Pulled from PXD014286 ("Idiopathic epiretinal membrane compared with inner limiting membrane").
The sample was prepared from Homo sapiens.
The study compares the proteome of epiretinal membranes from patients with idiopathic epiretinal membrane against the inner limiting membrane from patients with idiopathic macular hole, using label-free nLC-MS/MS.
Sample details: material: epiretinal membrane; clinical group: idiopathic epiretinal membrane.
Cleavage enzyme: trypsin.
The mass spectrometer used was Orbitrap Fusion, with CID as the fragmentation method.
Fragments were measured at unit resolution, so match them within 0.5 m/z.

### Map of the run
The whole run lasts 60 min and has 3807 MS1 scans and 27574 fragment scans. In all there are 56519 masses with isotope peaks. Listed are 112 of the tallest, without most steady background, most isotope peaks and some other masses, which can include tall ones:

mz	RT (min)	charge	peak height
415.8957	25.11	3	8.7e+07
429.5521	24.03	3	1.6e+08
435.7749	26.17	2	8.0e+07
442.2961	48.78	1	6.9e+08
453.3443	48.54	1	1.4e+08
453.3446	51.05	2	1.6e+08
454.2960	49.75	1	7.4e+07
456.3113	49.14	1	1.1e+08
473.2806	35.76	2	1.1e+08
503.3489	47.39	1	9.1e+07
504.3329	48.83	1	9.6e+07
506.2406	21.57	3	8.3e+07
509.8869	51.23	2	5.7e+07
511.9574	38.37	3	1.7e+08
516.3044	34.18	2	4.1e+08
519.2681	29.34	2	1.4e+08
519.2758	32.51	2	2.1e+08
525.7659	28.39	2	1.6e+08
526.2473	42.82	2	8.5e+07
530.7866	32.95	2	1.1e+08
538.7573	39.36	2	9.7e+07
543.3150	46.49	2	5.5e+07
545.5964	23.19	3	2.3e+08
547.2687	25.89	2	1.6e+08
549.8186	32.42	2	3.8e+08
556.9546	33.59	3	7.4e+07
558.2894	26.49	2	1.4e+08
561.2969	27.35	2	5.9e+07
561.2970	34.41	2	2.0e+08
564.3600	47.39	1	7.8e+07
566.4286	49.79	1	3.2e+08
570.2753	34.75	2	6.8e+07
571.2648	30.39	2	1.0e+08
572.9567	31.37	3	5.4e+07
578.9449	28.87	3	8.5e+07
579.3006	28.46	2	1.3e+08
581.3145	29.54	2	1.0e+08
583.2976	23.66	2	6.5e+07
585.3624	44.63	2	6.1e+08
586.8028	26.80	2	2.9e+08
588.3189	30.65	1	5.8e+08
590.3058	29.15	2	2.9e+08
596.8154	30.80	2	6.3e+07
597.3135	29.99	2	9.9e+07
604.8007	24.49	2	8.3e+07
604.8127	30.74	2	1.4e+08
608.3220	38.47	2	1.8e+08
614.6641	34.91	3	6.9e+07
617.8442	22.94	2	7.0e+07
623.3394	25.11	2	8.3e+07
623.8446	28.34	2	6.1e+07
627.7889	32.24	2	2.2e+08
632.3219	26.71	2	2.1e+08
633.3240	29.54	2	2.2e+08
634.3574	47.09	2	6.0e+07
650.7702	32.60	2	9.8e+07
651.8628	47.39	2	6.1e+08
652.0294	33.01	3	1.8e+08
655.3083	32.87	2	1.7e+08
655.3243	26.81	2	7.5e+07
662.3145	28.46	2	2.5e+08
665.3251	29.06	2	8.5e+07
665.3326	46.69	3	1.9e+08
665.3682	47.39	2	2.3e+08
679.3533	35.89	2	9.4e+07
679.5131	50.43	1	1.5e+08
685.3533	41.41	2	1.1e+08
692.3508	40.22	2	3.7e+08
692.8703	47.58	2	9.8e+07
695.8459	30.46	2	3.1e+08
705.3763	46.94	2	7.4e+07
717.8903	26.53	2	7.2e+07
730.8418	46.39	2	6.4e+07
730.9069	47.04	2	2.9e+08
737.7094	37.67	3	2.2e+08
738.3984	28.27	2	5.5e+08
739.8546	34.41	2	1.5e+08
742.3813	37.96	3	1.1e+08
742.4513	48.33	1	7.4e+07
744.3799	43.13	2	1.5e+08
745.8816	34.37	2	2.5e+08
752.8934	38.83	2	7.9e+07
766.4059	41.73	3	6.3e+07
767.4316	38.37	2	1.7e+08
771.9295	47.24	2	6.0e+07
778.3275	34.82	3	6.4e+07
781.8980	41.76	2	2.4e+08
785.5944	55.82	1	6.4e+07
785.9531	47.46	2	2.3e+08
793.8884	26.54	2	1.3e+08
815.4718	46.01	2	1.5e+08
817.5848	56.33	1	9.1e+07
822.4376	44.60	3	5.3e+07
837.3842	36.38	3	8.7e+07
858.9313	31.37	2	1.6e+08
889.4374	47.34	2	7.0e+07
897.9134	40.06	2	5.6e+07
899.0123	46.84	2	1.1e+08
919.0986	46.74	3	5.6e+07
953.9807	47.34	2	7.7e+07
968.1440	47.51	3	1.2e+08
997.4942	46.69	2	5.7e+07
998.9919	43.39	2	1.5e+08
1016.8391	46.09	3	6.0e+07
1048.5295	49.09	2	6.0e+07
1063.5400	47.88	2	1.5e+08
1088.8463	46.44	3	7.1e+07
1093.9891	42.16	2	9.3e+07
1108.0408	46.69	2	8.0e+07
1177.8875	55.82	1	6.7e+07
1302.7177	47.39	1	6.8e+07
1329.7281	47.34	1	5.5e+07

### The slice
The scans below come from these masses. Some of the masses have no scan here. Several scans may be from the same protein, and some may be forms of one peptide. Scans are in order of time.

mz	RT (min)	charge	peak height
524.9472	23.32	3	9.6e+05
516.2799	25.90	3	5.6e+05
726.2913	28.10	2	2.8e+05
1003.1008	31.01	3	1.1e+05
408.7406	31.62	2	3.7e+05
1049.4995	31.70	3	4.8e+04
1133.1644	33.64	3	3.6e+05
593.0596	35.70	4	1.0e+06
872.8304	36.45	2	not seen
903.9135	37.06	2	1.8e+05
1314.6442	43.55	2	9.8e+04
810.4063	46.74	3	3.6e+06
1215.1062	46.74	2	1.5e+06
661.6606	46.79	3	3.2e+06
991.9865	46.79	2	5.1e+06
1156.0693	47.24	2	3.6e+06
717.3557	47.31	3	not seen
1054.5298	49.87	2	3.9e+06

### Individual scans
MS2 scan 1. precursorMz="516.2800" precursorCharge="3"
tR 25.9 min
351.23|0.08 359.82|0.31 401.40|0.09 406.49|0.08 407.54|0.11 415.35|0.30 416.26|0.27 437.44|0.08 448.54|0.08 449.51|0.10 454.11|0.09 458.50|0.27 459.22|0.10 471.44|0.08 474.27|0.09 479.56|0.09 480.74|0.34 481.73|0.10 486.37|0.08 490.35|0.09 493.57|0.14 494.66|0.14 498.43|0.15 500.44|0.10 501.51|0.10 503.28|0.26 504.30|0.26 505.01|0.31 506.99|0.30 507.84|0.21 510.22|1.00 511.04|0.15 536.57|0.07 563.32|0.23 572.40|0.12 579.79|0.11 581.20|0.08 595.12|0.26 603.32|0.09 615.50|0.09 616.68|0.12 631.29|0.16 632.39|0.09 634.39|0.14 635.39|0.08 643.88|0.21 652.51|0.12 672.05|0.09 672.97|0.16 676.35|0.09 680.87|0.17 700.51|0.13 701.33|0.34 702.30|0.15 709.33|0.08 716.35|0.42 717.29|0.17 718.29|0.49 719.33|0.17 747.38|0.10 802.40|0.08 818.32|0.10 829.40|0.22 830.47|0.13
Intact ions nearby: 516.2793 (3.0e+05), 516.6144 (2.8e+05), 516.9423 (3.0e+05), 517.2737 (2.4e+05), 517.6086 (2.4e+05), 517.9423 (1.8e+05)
Best match: KPFETLLSQNQGGK
Confidence: near certain, 99%
Other contenders: nothing close
Assignments: {"359.82": "y7++", "415.35": "b7++", "503.28": "y5", "510.22": "precursor-H2O+++", "579.79": "b10++", "603.32": "b5", "631.29": "y6", "643.88": "b11++", "701.33": "b13++", "716.35": "b6", "717.29": "b6 iso1", "718.29": "y7", "719.33": "y7 iso1", "829.40": "b7", "830.47": "b7 iso1"}

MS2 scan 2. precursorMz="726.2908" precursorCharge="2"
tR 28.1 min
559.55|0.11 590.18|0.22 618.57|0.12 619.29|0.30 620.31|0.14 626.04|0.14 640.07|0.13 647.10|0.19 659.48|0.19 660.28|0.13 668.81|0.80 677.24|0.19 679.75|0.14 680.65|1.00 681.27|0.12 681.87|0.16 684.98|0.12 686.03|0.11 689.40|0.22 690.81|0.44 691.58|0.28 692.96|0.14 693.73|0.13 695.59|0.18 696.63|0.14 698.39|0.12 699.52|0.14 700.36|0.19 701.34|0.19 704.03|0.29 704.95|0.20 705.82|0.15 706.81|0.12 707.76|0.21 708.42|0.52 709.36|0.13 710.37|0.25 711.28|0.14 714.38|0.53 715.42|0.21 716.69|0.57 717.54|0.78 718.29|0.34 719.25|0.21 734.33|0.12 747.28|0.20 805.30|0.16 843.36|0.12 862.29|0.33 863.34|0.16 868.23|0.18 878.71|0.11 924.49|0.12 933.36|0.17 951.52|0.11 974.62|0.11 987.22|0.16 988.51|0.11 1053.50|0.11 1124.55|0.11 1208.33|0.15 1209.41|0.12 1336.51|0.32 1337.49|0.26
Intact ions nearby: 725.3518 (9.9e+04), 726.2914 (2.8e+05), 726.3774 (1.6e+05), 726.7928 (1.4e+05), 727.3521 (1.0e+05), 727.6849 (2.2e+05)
Best match: EQC[Carbamidomethyl]TAGAGC[Carbamidomethyl]C[Carbamidomethyl]LQP
Confidence: near certain, 99%
Other contenders: nothing close
Assignments: {"590.18": "b5", "677.24": "y5", "717.54": "precursor-H2O++", "718.29": "b7", "719.25": "b7 iso1", "734.33": "y6", "805.30": "y7", "862.29": "y8", "863.34": "y8 iso1", "933.36": "y9", "1208.33": "b11", "1209.41": "b11 iso1", "1336.51": "b12", "1337.49": "b12 iso1"}

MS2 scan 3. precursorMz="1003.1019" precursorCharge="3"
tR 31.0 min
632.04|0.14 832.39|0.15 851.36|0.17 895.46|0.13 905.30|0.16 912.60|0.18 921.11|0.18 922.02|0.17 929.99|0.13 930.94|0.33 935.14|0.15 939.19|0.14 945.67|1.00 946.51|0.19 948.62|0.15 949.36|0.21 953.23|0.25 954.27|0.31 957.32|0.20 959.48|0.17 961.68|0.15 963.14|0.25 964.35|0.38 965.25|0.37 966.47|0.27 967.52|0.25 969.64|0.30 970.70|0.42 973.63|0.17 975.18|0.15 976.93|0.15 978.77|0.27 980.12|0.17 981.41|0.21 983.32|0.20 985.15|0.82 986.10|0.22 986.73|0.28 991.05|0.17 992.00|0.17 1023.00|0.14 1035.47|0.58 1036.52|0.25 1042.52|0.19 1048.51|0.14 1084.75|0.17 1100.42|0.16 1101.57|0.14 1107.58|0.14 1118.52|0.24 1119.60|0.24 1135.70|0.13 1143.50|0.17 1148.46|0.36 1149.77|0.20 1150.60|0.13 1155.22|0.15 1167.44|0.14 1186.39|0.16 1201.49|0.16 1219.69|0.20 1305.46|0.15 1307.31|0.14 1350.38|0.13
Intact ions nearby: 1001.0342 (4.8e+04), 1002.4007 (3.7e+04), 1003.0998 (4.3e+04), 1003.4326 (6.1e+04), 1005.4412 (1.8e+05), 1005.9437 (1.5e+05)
Best match: EDEKGDDVDDPEN[Deamidated]QNSALADTDASGGLTK
Confidence: toss-up, 40%
Other contenders: EDEKGDDVDDPENQN[Deamidated]SALADTDASGGLTK (long shot, 35%); EDEKGDDVDDPENQ[Deamidated]NSALADTDASGGLTK (long shot, 15%); none of these (long shot, 10%)
The peaks do not settle the modification site.
Assignments (top candidate): {"832.39": "y17++ or y9-NH3", "851.36": "b15++", "945.67": "y19++", "964.35": "y10", "1035.47": "y11", "1036.52": "y11 iso1", "1100.42": "b10-H2O", "1101.57": "b10-H2O iso1", "1118.52": "b10", "1148.46": "y12", "1167.44": "y23++", "1219.69": "y13"}

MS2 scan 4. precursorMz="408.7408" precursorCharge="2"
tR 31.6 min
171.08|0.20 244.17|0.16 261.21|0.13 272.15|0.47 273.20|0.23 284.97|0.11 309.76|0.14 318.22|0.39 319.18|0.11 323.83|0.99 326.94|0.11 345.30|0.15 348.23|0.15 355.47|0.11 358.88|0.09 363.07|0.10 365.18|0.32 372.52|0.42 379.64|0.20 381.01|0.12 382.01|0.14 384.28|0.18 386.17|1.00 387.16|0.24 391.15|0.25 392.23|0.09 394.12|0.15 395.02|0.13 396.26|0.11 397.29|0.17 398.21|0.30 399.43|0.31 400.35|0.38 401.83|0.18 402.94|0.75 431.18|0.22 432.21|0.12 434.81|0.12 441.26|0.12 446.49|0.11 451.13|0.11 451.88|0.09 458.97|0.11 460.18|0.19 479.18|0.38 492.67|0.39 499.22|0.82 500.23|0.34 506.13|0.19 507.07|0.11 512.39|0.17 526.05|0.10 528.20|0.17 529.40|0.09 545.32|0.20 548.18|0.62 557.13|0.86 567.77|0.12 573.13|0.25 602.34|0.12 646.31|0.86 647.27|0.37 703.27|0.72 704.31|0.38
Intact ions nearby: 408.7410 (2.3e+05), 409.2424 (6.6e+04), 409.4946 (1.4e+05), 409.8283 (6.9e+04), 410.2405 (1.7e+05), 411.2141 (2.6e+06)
Best match: LGFLNPR
Confidence: near certain, 98%
Other contenders: nothing close
Assignments: {"171.08": "b2", "272.15": "y2", "318.22": "b3", "323.83": "y5++", "386.17": "y3", "387.16": "y3 iso1", "399.43": "precursor-H2O++", "431.18": "b4", "499.22": "y4", "500.23": "y4 iso1", "528.20": "b5-NH3", "545.32": "b5", "646.31": "y5", "647.27": "y5 iso1", "703.27": "y6", "704.31": "y6 iso1"}

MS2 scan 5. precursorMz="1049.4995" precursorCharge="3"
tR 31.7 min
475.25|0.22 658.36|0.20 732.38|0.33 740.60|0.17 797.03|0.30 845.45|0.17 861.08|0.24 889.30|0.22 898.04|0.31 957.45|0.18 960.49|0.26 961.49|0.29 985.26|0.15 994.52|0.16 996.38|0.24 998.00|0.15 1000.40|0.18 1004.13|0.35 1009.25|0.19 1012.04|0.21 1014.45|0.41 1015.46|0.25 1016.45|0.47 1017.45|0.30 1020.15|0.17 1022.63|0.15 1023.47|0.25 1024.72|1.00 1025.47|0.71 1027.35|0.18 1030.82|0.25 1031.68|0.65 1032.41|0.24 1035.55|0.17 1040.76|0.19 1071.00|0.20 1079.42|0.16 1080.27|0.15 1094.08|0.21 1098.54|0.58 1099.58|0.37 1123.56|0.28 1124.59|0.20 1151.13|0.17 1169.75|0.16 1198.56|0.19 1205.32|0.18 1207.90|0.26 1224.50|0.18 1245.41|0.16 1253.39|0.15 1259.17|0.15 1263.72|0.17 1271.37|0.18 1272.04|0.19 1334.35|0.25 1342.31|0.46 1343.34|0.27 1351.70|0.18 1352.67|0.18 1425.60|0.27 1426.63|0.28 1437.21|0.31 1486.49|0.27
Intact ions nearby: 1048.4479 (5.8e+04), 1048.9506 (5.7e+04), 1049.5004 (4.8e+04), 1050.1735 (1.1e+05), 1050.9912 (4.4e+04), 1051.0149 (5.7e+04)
Best match: FEGEPATHTQPGVQLQSNTYDLQESNVR at M+1
Confidence: very likely, 85%
Other contenders: none of these (long shot, 15%)
Assignments: {"475.25": "y4", "732.38": "y6 or b7", "740.60": "b14++", "797.03": "b15++", "845.45": "y7", "861.08": "b16++", "898.04": "y15++", "957.45": "y26+++", "960.49": "y8", "961.49": "b18++", "1012.04": "b19++", "1024.72": "y18++", "1098.54": "b10", "1099.58": "b10 iso1", "1123.56": "y9", "1124.59": "y9 iso1", "1151.13": "b21++", "1198.56": "b22-H2O++ or y21-H2O++", "1207.90": "y21++ or b22++", "1224.50": "y10 or a12", "1342.31": "y24++", "1351.70": "b13", "1352.67": "b13 iso1", "1425.60": "y12", "1486.49": "b27++"}

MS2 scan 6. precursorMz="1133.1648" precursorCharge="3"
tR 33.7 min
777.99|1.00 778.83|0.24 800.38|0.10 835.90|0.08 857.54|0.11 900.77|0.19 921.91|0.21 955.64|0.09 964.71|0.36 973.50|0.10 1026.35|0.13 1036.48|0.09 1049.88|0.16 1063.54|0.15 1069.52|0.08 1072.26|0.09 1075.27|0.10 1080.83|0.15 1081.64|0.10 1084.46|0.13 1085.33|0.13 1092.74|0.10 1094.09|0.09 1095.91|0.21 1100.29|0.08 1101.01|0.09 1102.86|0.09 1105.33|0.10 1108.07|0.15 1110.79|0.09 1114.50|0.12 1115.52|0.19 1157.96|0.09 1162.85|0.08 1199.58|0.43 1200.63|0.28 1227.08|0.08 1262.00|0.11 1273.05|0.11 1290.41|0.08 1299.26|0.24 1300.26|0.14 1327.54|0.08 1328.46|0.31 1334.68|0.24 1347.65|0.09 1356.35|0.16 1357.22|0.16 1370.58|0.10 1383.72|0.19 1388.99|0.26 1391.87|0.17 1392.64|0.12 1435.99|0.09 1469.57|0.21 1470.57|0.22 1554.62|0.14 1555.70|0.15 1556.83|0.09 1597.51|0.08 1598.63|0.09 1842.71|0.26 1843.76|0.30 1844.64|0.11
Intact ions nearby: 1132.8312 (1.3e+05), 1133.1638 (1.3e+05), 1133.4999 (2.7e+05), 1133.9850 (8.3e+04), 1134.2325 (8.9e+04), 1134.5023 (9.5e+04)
Best match: ASDPDEAGGPEGSEAVQSGTPEEPEPELEAEASK at M+1
Confidence: very likely, 85%
Other contenders: none of these (long shot, 15%)
Assignments: {"777.99": "y14++", "800.38": "b9", "921.91": "b20++", "964.71": "y18++", "973.50": "y9", "1026.35": "b11", "1084.46": "y10-H2O", "1114.50": "y21++", "1157.96": "y22++", "1199.58": "y11", "1200.63": "y11 iso1", "1299.26": "y25++", "1327.54": "y26++", "1328.46": "y12", "1356.35": "y27++", "1370.58": "b15", "1391.87": "y28++", "1469.57": "b16", "1470.57": "b16 iso1", "1554.62": "y14", "1555.70": "y14 iso1", "1597.51": "b17", "1598.63": "b17 iso1", "1842.71": "b20", "1843.76": "b20 iso1"}

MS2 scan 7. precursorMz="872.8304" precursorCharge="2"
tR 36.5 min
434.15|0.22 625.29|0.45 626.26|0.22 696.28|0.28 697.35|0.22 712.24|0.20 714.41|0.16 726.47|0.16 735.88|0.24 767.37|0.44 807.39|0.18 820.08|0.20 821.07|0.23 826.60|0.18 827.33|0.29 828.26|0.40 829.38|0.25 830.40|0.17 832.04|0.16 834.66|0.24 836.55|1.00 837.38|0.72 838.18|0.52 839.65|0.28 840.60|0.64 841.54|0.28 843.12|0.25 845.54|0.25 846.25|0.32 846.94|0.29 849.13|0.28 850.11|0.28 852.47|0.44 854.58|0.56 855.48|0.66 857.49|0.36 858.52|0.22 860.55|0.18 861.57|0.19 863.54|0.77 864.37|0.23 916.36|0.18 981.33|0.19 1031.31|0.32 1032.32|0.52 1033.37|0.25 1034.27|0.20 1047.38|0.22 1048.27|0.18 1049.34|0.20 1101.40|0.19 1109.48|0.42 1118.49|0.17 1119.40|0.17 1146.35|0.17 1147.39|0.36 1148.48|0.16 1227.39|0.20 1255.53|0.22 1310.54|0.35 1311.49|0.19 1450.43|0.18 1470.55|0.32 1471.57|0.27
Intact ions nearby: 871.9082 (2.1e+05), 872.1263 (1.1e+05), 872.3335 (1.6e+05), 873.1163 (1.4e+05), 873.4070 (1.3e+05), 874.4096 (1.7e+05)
Best match: C[Carbamidomethyl]LC[Carbamidomethyl]YDGFMASM[Oxidation]DMK
Confidence: toss-up, 55%
Other contenders: C[Carbamidomethyl]LC[Carbamidomethyl]YDGFMASMDM[Oxidation]K (long shot, 30%)
The peaks do not settle the modification site.
Assignments (top candidate): {"434.15": "b3", "712.24": "b5", "863.54": "precursor-H2O++", "916.36": "b7", "1047.38": "b8", "1118.49": "b9"}

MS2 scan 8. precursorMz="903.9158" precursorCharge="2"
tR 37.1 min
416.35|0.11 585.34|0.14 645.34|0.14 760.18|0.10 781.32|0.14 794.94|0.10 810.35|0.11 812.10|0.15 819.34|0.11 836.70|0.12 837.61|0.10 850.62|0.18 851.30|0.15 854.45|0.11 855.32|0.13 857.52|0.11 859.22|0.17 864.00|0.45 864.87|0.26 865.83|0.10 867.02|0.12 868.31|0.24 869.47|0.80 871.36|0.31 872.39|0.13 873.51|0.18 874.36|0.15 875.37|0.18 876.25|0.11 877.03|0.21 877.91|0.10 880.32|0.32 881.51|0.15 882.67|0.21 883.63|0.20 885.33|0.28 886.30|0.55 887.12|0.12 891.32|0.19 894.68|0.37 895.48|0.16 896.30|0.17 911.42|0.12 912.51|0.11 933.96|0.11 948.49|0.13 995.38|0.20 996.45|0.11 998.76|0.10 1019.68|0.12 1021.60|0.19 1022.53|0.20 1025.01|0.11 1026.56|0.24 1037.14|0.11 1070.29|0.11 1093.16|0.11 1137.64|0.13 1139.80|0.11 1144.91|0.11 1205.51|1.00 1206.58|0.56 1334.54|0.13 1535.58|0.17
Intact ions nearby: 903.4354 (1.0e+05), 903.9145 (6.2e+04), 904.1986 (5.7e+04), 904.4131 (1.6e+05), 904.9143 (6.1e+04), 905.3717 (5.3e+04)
Best match: GIGMNEPLVDC[Carbamidomethyl]EGYPR
Confidence: near certain, 99%
Other contenders: nothing close
Assignments: {"781.32": "y6", "875.37": "y15++", "894.68": "precursor-H2O++", "896.30": "y7", "911.42": "b9", "995.38": "y8", "996.45": "y8 iso1", "1026.56": "b10", "1205.51": "y10", "1206.58": "y10 iso1", "1334.54": "y11", "1535.58": "b14"}

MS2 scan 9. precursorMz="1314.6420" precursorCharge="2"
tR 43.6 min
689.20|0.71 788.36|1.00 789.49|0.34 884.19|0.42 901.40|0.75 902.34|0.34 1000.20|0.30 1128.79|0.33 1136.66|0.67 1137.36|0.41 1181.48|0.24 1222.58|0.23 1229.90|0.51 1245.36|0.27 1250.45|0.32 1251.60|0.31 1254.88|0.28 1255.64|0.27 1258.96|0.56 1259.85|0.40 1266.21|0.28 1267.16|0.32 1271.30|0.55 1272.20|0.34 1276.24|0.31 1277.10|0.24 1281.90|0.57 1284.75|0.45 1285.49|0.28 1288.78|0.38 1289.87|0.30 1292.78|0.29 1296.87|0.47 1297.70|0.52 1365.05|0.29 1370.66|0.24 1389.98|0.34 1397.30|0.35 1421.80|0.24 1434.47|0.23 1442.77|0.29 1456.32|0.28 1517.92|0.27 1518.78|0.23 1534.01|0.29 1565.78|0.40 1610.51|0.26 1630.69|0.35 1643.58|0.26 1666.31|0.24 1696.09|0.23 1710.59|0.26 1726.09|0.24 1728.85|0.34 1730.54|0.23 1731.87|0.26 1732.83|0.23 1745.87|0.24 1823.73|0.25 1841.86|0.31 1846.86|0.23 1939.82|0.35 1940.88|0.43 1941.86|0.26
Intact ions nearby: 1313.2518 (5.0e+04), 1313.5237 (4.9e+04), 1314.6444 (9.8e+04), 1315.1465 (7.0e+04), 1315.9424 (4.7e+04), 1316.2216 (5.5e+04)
Best match: GALN[Deamidated]GQGALNSQEEEEVIVTEVGQR
Confidence: long shot, 30%
Other contenders: GALNGQGALN[Deamidated]SQEEEEVIVTEVGQR (long shot, 20%); GALNGQGALNSQ[Deamidated]EEEEVIVTEVGQR (long shot, 20%); none of these (long shot, 30%)
The peaks do not settle the modification site.
Assignments (top candidate): {"689.20": "y6", "788.36": "y7", "789.49": "y7 iso1", "901.40": "y8", "902.34": "y8 iso1", "1136.66": "y21++", "1250.45": "y23++", "1370.66": "b14 or y12-NH3", "1610.51": "b16-H2O", "1710.59": "b17-NH3", "1731.87": "y15", "1732.83": "y15 iso1", "1823.73": "b18-NH3", "1939.82": "b19", "1940.88": "b19 iso1"}

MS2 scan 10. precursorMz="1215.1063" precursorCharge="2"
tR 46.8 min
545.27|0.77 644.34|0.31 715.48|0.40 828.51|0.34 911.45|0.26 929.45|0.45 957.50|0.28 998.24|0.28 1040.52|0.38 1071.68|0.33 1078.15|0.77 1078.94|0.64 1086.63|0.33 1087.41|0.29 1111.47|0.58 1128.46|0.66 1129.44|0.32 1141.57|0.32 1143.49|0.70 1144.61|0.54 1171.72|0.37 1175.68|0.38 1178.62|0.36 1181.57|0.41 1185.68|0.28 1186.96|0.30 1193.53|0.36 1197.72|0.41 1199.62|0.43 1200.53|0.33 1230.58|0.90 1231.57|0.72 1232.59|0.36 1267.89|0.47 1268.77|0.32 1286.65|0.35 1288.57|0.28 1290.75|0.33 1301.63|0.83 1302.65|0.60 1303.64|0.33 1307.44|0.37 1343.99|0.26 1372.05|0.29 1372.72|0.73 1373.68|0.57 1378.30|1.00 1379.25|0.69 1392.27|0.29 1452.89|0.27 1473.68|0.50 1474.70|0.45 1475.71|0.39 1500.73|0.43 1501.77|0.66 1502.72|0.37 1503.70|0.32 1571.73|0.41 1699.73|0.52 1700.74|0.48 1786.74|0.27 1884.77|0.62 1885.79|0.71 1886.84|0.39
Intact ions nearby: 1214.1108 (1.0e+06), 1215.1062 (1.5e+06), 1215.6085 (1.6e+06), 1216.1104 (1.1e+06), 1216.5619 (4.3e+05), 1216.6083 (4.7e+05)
Best match: ELQEMVQAQAASGEELAVAVAER
Confidence: near certain, 99%
Other contenders: nothing close
Assignments: {"545.27": "y5", "644.34": "y6", "715.48": "y7", "828.51": "y8", "911.45": "b8-H2O", "929.45": "b8", "957.50": "y9", "1086.63": "y10", "1111.47": "b10-NH3", "1128.46": "b10", "1129.44": "b10 iso1", "1143.49": "y11", "1144.61": "y11 iso1", "1181.57": "b11-H2O", "1199.62": "b11", "1200.53": "b11 iso1", "1230.58": "y12", "1231.57": "y12 iso1", "1286.65": "b12", "1301.63": "y13", "1302.65": "y13 iso1", "1372.72": "y14", "1373.68": "y14 iso1", "1500.73": "y15", "1571.73": "y16", "1699.73": "y17", "1700.74": "y17 iso1", "1884.77": "b18", "1885.79": "b18 iso1"}

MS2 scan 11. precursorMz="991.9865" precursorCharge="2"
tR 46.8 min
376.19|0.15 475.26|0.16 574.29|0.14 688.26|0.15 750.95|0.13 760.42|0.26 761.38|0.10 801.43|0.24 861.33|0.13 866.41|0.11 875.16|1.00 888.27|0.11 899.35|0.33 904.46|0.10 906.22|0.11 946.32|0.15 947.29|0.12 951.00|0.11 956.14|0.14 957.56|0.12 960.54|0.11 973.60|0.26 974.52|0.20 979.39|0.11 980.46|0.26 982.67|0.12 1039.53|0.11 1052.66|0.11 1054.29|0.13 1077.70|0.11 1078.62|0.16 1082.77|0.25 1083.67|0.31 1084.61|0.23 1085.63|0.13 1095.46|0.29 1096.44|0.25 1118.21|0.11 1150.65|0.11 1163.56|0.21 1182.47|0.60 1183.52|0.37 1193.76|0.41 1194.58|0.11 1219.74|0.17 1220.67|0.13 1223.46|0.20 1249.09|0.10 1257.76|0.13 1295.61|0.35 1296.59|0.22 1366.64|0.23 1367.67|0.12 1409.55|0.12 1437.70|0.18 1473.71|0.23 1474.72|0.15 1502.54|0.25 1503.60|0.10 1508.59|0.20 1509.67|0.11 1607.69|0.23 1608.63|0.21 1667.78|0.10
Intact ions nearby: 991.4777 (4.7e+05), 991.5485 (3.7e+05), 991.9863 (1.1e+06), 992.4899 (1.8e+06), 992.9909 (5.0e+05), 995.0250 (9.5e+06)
Best match: AYPDVAALSDGYWVVSNR
Confidence: near certain, 99%
Other contenders: nothing close
Assignments: {"376.19": "y3", "475.26": "y4", "574.29": "y5", "688.26": "b7", "760.42": "y6", "761.38": "y6 iso1", "801.43": "b8", "875.16": "y16++", "888.27": "b9", "980.46": "y8", "1095.46": "y9", "1096.44": "y9 iso1", "1182.47": "y10", "1183.52": "y10 iso1", "1223.46": "b12", "1295.61": "y11", "1296.59": "y11 iso1", "1366.64": "y12", "1367.67": "y12 iso1", "1409.55": "b13", "1437.70": "y13", "1508.59": "b14", "1509.67": "b14 iso1", "1607.69": "b15", "1608.63": "b15 iso1"}

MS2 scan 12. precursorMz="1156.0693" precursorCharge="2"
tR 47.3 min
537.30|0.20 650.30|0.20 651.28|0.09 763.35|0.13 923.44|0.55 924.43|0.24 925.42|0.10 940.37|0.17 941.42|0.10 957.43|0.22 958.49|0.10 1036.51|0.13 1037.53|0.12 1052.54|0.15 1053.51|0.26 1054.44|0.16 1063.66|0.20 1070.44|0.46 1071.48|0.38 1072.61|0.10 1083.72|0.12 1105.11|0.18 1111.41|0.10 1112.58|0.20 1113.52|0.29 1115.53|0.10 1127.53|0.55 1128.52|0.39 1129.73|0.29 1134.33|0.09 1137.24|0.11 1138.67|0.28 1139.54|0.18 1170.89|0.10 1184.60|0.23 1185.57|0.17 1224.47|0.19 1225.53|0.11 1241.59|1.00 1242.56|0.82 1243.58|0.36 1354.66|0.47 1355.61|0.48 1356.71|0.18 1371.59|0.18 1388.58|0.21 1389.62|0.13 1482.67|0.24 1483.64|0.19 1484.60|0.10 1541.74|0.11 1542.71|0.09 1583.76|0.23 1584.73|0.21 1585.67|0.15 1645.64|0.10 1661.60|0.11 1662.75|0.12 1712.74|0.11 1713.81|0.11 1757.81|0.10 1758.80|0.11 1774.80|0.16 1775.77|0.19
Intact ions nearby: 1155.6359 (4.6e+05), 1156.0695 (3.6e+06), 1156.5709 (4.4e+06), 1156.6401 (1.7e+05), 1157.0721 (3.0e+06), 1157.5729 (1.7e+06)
Best match: LLENEETQINGFC[Carbamidomethyl]IIENFK
Confidence: near certain, 99%
Other contenders: nothing close
Assignments: {"537.30": "y4", "650.30": "y5", "651.28": "y5 iso1", "763.35": "y6", "923.44": "y7", "924.43": "y7 iso1", "940.37": "b8-NH3", "941.42": "b8-NH3 iso1", "957.43": "b8", "958.49": "b8 iso1", "1052.54": "b9-H2O or y8-H2O", "1053.51": "b9-NH3 or y8-NH3", "1070.44": "y8 or b9", "1127.53": "y9", "1128.52": "y9 iso1", "1184.60": "b10", "1185.57": "b10 iso1", "1224.47": "b11-NH3 or y10-NH3", "1241.59": "y10", "1242.56": "y10 iso1", "1354.66": "y11", "1355.61": "y11 iso1", "1371.59": "b12-NH3", "1388.58": "b12", "1389.62": "b12 iso1", "1482.67": "y12", "1483.64": "y12 iso1", "1583.76": "y13", "1584.73": "y13 iso1", "1712.74": "y14", "1713.81": "y14 iso1", "1757.81": "b15-NH3", "1758.80": "b15-NH3 iso1", "1774.80": "b15", "1775.77": "b15 iso1"}

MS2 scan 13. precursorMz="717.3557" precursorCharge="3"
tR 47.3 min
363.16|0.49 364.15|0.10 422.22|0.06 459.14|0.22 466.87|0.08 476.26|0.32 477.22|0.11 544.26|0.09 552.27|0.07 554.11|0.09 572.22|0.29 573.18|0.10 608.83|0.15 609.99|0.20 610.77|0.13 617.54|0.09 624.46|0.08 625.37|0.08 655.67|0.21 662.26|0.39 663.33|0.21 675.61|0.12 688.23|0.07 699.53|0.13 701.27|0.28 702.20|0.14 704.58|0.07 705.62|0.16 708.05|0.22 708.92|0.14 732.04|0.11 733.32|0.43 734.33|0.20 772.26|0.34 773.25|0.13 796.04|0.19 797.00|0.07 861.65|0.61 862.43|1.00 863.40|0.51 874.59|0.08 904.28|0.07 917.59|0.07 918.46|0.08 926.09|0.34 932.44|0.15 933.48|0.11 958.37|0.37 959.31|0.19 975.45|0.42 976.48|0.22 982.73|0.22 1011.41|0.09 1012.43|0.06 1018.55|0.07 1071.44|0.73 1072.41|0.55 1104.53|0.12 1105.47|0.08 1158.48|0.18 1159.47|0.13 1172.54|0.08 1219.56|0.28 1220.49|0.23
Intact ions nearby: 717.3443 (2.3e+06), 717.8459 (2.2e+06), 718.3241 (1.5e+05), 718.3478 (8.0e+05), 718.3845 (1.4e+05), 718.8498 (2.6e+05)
Best match: EDIAMWEVNEAFSLVVLAN
Confidence: long shot, 30%
Other contenders: none of these (likely, 70%)
Assignments: {"862.43": "y8", "863.40": "y8 iso1", "917.59": "b16++"}

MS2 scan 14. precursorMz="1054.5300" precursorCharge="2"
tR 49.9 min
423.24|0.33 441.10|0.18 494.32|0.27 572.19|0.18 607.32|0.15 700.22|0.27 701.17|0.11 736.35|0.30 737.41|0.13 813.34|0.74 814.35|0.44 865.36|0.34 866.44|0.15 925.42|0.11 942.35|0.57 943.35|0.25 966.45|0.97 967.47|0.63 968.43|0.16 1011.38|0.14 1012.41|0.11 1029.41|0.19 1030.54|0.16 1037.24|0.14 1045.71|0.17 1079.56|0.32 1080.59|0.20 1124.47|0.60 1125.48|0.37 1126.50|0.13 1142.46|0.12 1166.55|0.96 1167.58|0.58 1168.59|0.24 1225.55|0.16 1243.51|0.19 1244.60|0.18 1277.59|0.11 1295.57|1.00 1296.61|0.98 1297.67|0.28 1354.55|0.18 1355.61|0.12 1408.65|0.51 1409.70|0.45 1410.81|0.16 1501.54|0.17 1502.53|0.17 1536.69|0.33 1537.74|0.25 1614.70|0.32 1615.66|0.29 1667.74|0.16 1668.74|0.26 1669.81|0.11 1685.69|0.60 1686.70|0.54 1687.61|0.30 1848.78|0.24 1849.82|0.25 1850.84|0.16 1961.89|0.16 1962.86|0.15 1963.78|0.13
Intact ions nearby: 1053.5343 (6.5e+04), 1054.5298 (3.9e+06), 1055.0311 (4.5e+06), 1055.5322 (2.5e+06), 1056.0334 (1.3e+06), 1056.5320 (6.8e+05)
Best match: EEIEAQIKANYDVLESQ[Deamidated]K
Confidence: toss-up, 60%
Other contenders: EEIEAQIKAN[Deamidated]YDVLESQK (long shot, 10%); none of these (long shot, 30%)
The peaks do not settle the modification site.
Assignments (top candidate): {"572.19": "b5", "700.22": "b6", "701.17": "b6 iso1", "813.34": "b7", "814.35": "b7 iso1", "925.42": "y16++", "1045.71": "precursor-H2O++", "1277.59": "y11-H2O", "1295.57": "y11", "1296.61": "y11 iso1", "1408.65": "y12", "1409.70": "y12 iso1", "1536.69": "y13", "1537.74": "y13 iso1", "1961.89": "b17", "1962.86": "b17 iso1"}

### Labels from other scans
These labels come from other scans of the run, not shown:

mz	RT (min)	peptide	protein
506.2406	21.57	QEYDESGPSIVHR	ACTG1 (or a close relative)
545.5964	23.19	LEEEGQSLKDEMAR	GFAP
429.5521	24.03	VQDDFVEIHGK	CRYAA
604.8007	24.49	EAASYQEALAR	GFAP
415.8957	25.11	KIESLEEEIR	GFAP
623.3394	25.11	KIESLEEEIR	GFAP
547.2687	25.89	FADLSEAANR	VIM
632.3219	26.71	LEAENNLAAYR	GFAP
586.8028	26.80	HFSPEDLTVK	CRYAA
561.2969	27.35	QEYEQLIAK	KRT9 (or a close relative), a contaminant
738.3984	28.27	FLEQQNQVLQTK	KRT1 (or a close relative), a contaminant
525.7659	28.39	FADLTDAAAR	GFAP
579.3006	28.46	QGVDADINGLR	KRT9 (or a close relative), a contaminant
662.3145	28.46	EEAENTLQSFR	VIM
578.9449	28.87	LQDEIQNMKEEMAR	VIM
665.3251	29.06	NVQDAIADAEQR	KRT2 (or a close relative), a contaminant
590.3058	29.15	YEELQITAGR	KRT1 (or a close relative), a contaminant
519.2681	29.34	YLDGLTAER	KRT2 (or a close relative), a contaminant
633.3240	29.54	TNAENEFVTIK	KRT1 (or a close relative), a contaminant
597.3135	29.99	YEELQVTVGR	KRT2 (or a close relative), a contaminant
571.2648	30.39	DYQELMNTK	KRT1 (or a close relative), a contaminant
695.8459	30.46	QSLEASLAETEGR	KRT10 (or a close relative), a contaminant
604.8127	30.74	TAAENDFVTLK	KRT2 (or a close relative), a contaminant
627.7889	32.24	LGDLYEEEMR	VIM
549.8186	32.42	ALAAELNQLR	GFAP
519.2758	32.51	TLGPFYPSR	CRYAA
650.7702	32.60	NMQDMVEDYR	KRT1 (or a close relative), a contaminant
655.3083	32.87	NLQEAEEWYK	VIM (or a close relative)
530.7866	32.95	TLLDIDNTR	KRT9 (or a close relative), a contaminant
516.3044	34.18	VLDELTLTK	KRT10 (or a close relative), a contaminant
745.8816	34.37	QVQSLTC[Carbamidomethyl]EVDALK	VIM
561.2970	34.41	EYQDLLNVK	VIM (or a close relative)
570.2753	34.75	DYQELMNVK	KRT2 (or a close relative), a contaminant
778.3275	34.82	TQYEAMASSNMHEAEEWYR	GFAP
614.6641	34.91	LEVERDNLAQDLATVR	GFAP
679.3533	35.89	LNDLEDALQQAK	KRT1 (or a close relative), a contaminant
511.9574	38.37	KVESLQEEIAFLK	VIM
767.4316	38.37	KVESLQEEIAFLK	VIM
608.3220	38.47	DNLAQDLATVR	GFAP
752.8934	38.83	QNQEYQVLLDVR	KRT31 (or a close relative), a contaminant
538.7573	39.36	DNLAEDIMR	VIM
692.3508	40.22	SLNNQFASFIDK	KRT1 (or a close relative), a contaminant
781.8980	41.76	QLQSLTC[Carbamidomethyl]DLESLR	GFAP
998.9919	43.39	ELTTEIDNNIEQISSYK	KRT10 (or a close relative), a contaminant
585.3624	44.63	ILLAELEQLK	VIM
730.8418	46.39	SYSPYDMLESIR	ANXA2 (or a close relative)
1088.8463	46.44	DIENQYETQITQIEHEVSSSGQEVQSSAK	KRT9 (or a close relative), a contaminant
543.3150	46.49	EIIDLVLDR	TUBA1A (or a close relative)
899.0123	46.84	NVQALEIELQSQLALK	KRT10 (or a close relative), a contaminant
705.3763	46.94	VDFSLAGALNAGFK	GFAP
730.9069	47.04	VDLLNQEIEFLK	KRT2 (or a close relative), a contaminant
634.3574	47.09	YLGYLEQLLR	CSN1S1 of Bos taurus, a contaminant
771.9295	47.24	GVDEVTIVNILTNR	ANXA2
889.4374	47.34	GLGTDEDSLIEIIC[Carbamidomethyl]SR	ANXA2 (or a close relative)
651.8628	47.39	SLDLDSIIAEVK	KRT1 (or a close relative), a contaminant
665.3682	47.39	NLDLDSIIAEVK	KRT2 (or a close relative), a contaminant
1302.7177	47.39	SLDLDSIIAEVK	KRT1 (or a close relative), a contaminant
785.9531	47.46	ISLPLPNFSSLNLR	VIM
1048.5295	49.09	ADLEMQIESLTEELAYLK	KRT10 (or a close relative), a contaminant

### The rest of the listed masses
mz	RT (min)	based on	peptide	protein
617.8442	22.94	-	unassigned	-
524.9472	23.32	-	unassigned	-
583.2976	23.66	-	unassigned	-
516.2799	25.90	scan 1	KPFETLLSQNQGGK	GSTP1
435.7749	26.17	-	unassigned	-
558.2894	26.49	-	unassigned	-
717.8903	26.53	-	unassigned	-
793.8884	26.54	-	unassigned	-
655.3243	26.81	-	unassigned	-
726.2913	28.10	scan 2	EQC[Carbamidomethyl]TAGAGC[Carbamidomethyl]C[Carbamidomethyl]LQP	TNC
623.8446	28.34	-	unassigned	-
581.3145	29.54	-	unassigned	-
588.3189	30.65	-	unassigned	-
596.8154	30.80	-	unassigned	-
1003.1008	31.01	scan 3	EDEKGDDVDDPEN[Deamidated]QNSALADTDASGGLTK (site uncertain)	AKAP12
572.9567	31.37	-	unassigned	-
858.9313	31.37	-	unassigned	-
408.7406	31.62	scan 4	LGFLNPR	TPP1
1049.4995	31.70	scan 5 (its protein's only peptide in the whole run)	FEGEPATHTQPGVQLQSNTYDLQESNVR at M+1	SEPTIN6 (rests on one peptide)
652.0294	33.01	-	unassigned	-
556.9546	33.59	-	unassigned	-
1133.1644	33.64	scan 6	ASDPDEAGGPEGSEAVQSGTPEEPEPELEAEASK at M+1	NOL3
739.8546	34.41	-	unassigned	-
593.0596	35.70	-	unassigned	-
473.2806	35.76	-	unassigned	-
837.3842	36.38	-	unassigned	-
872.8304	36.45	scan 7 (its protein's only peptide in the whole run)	C[Carbamidomethyl]LC[Carbamidomethyl]YDGFMASM[Oxidation]DMK (site uncertain)	FBN2 (rests on one peptide)
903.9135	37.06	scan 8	GIGMNEPLVDC[Carbamidomethyl]EGYPR	PSMD9
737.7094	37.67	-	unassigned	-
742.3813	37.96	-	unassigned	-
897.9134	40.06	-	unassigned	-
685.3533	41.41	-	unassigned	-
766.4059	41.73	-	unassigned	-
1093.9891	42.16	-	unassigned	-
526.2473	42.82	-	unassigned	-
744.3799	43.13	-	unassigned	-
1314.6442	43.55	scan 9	GALN[Deamidated]GQGALNSQEEEEVIVTEVGQR (only a guess)	AKAP12, if the peptide is right
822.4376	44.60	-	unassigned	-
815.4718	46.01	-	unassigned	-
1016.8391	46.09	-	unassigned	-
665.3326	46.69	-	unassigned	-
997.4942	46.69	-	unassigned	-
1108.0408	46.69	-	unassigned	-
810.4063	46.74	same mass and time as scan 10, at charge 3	ELQEMVQAQAASGEELAVAVAER	RLBP1
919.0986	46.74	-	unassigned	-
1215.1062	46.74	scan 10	ELQEMVQAQAASGEELAVAVAER	RLBP1
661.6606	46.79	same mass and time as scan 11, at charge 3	AYPDVAALSDGYWVVSNR	TPP1
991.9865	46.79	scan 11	AYPDVAALSDGYWVVSNR	TPP1
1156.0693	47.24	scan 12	LLENEETQINGFC[Carbamidomethyl]IIENFK	RLBP1
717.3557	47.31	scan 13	EDIAMWEVNEAFSLVVLAN (only a guess)	ACAT1, if the peptide is right
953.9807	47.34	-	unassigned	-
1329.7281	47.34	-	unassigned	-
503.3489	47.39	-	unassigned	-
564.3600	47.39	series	probably an ethoxylated polymer, in a series 44.026 Da apart in neutral mass	-
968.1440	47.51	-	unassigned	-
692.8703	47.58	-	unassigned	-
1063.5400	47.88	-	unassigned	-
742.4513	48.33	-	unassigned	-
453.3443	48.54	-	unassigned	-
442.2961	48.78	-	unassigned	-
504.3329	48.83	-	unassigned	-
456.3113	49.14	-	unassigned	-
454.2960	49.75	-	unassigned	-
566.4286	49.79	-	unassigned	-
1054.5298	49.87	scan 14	EEIEAQIKANYDVLESQ[Deamidated]K (uncertain)	PSMD9, if the peptide is right
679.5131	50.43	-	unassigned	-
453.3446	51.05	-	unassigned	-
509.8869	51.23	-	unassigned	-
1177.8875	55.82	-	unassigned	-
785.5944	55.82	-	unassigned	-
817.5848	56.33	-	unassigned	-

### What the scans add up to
- Scans 4 and 11: 2 peptides of Tripeptidyl-peptidase 1 (TPP1, O14773). These scans cover residues 448-465 and 500-506 of its 563 residues.
- Scans 10 and 12: 2 peptides of Retinaldehyde-binding protein 1 (RLBP1, P12271). These scans cover residues 65-87 and 187-205 of its 317 residues.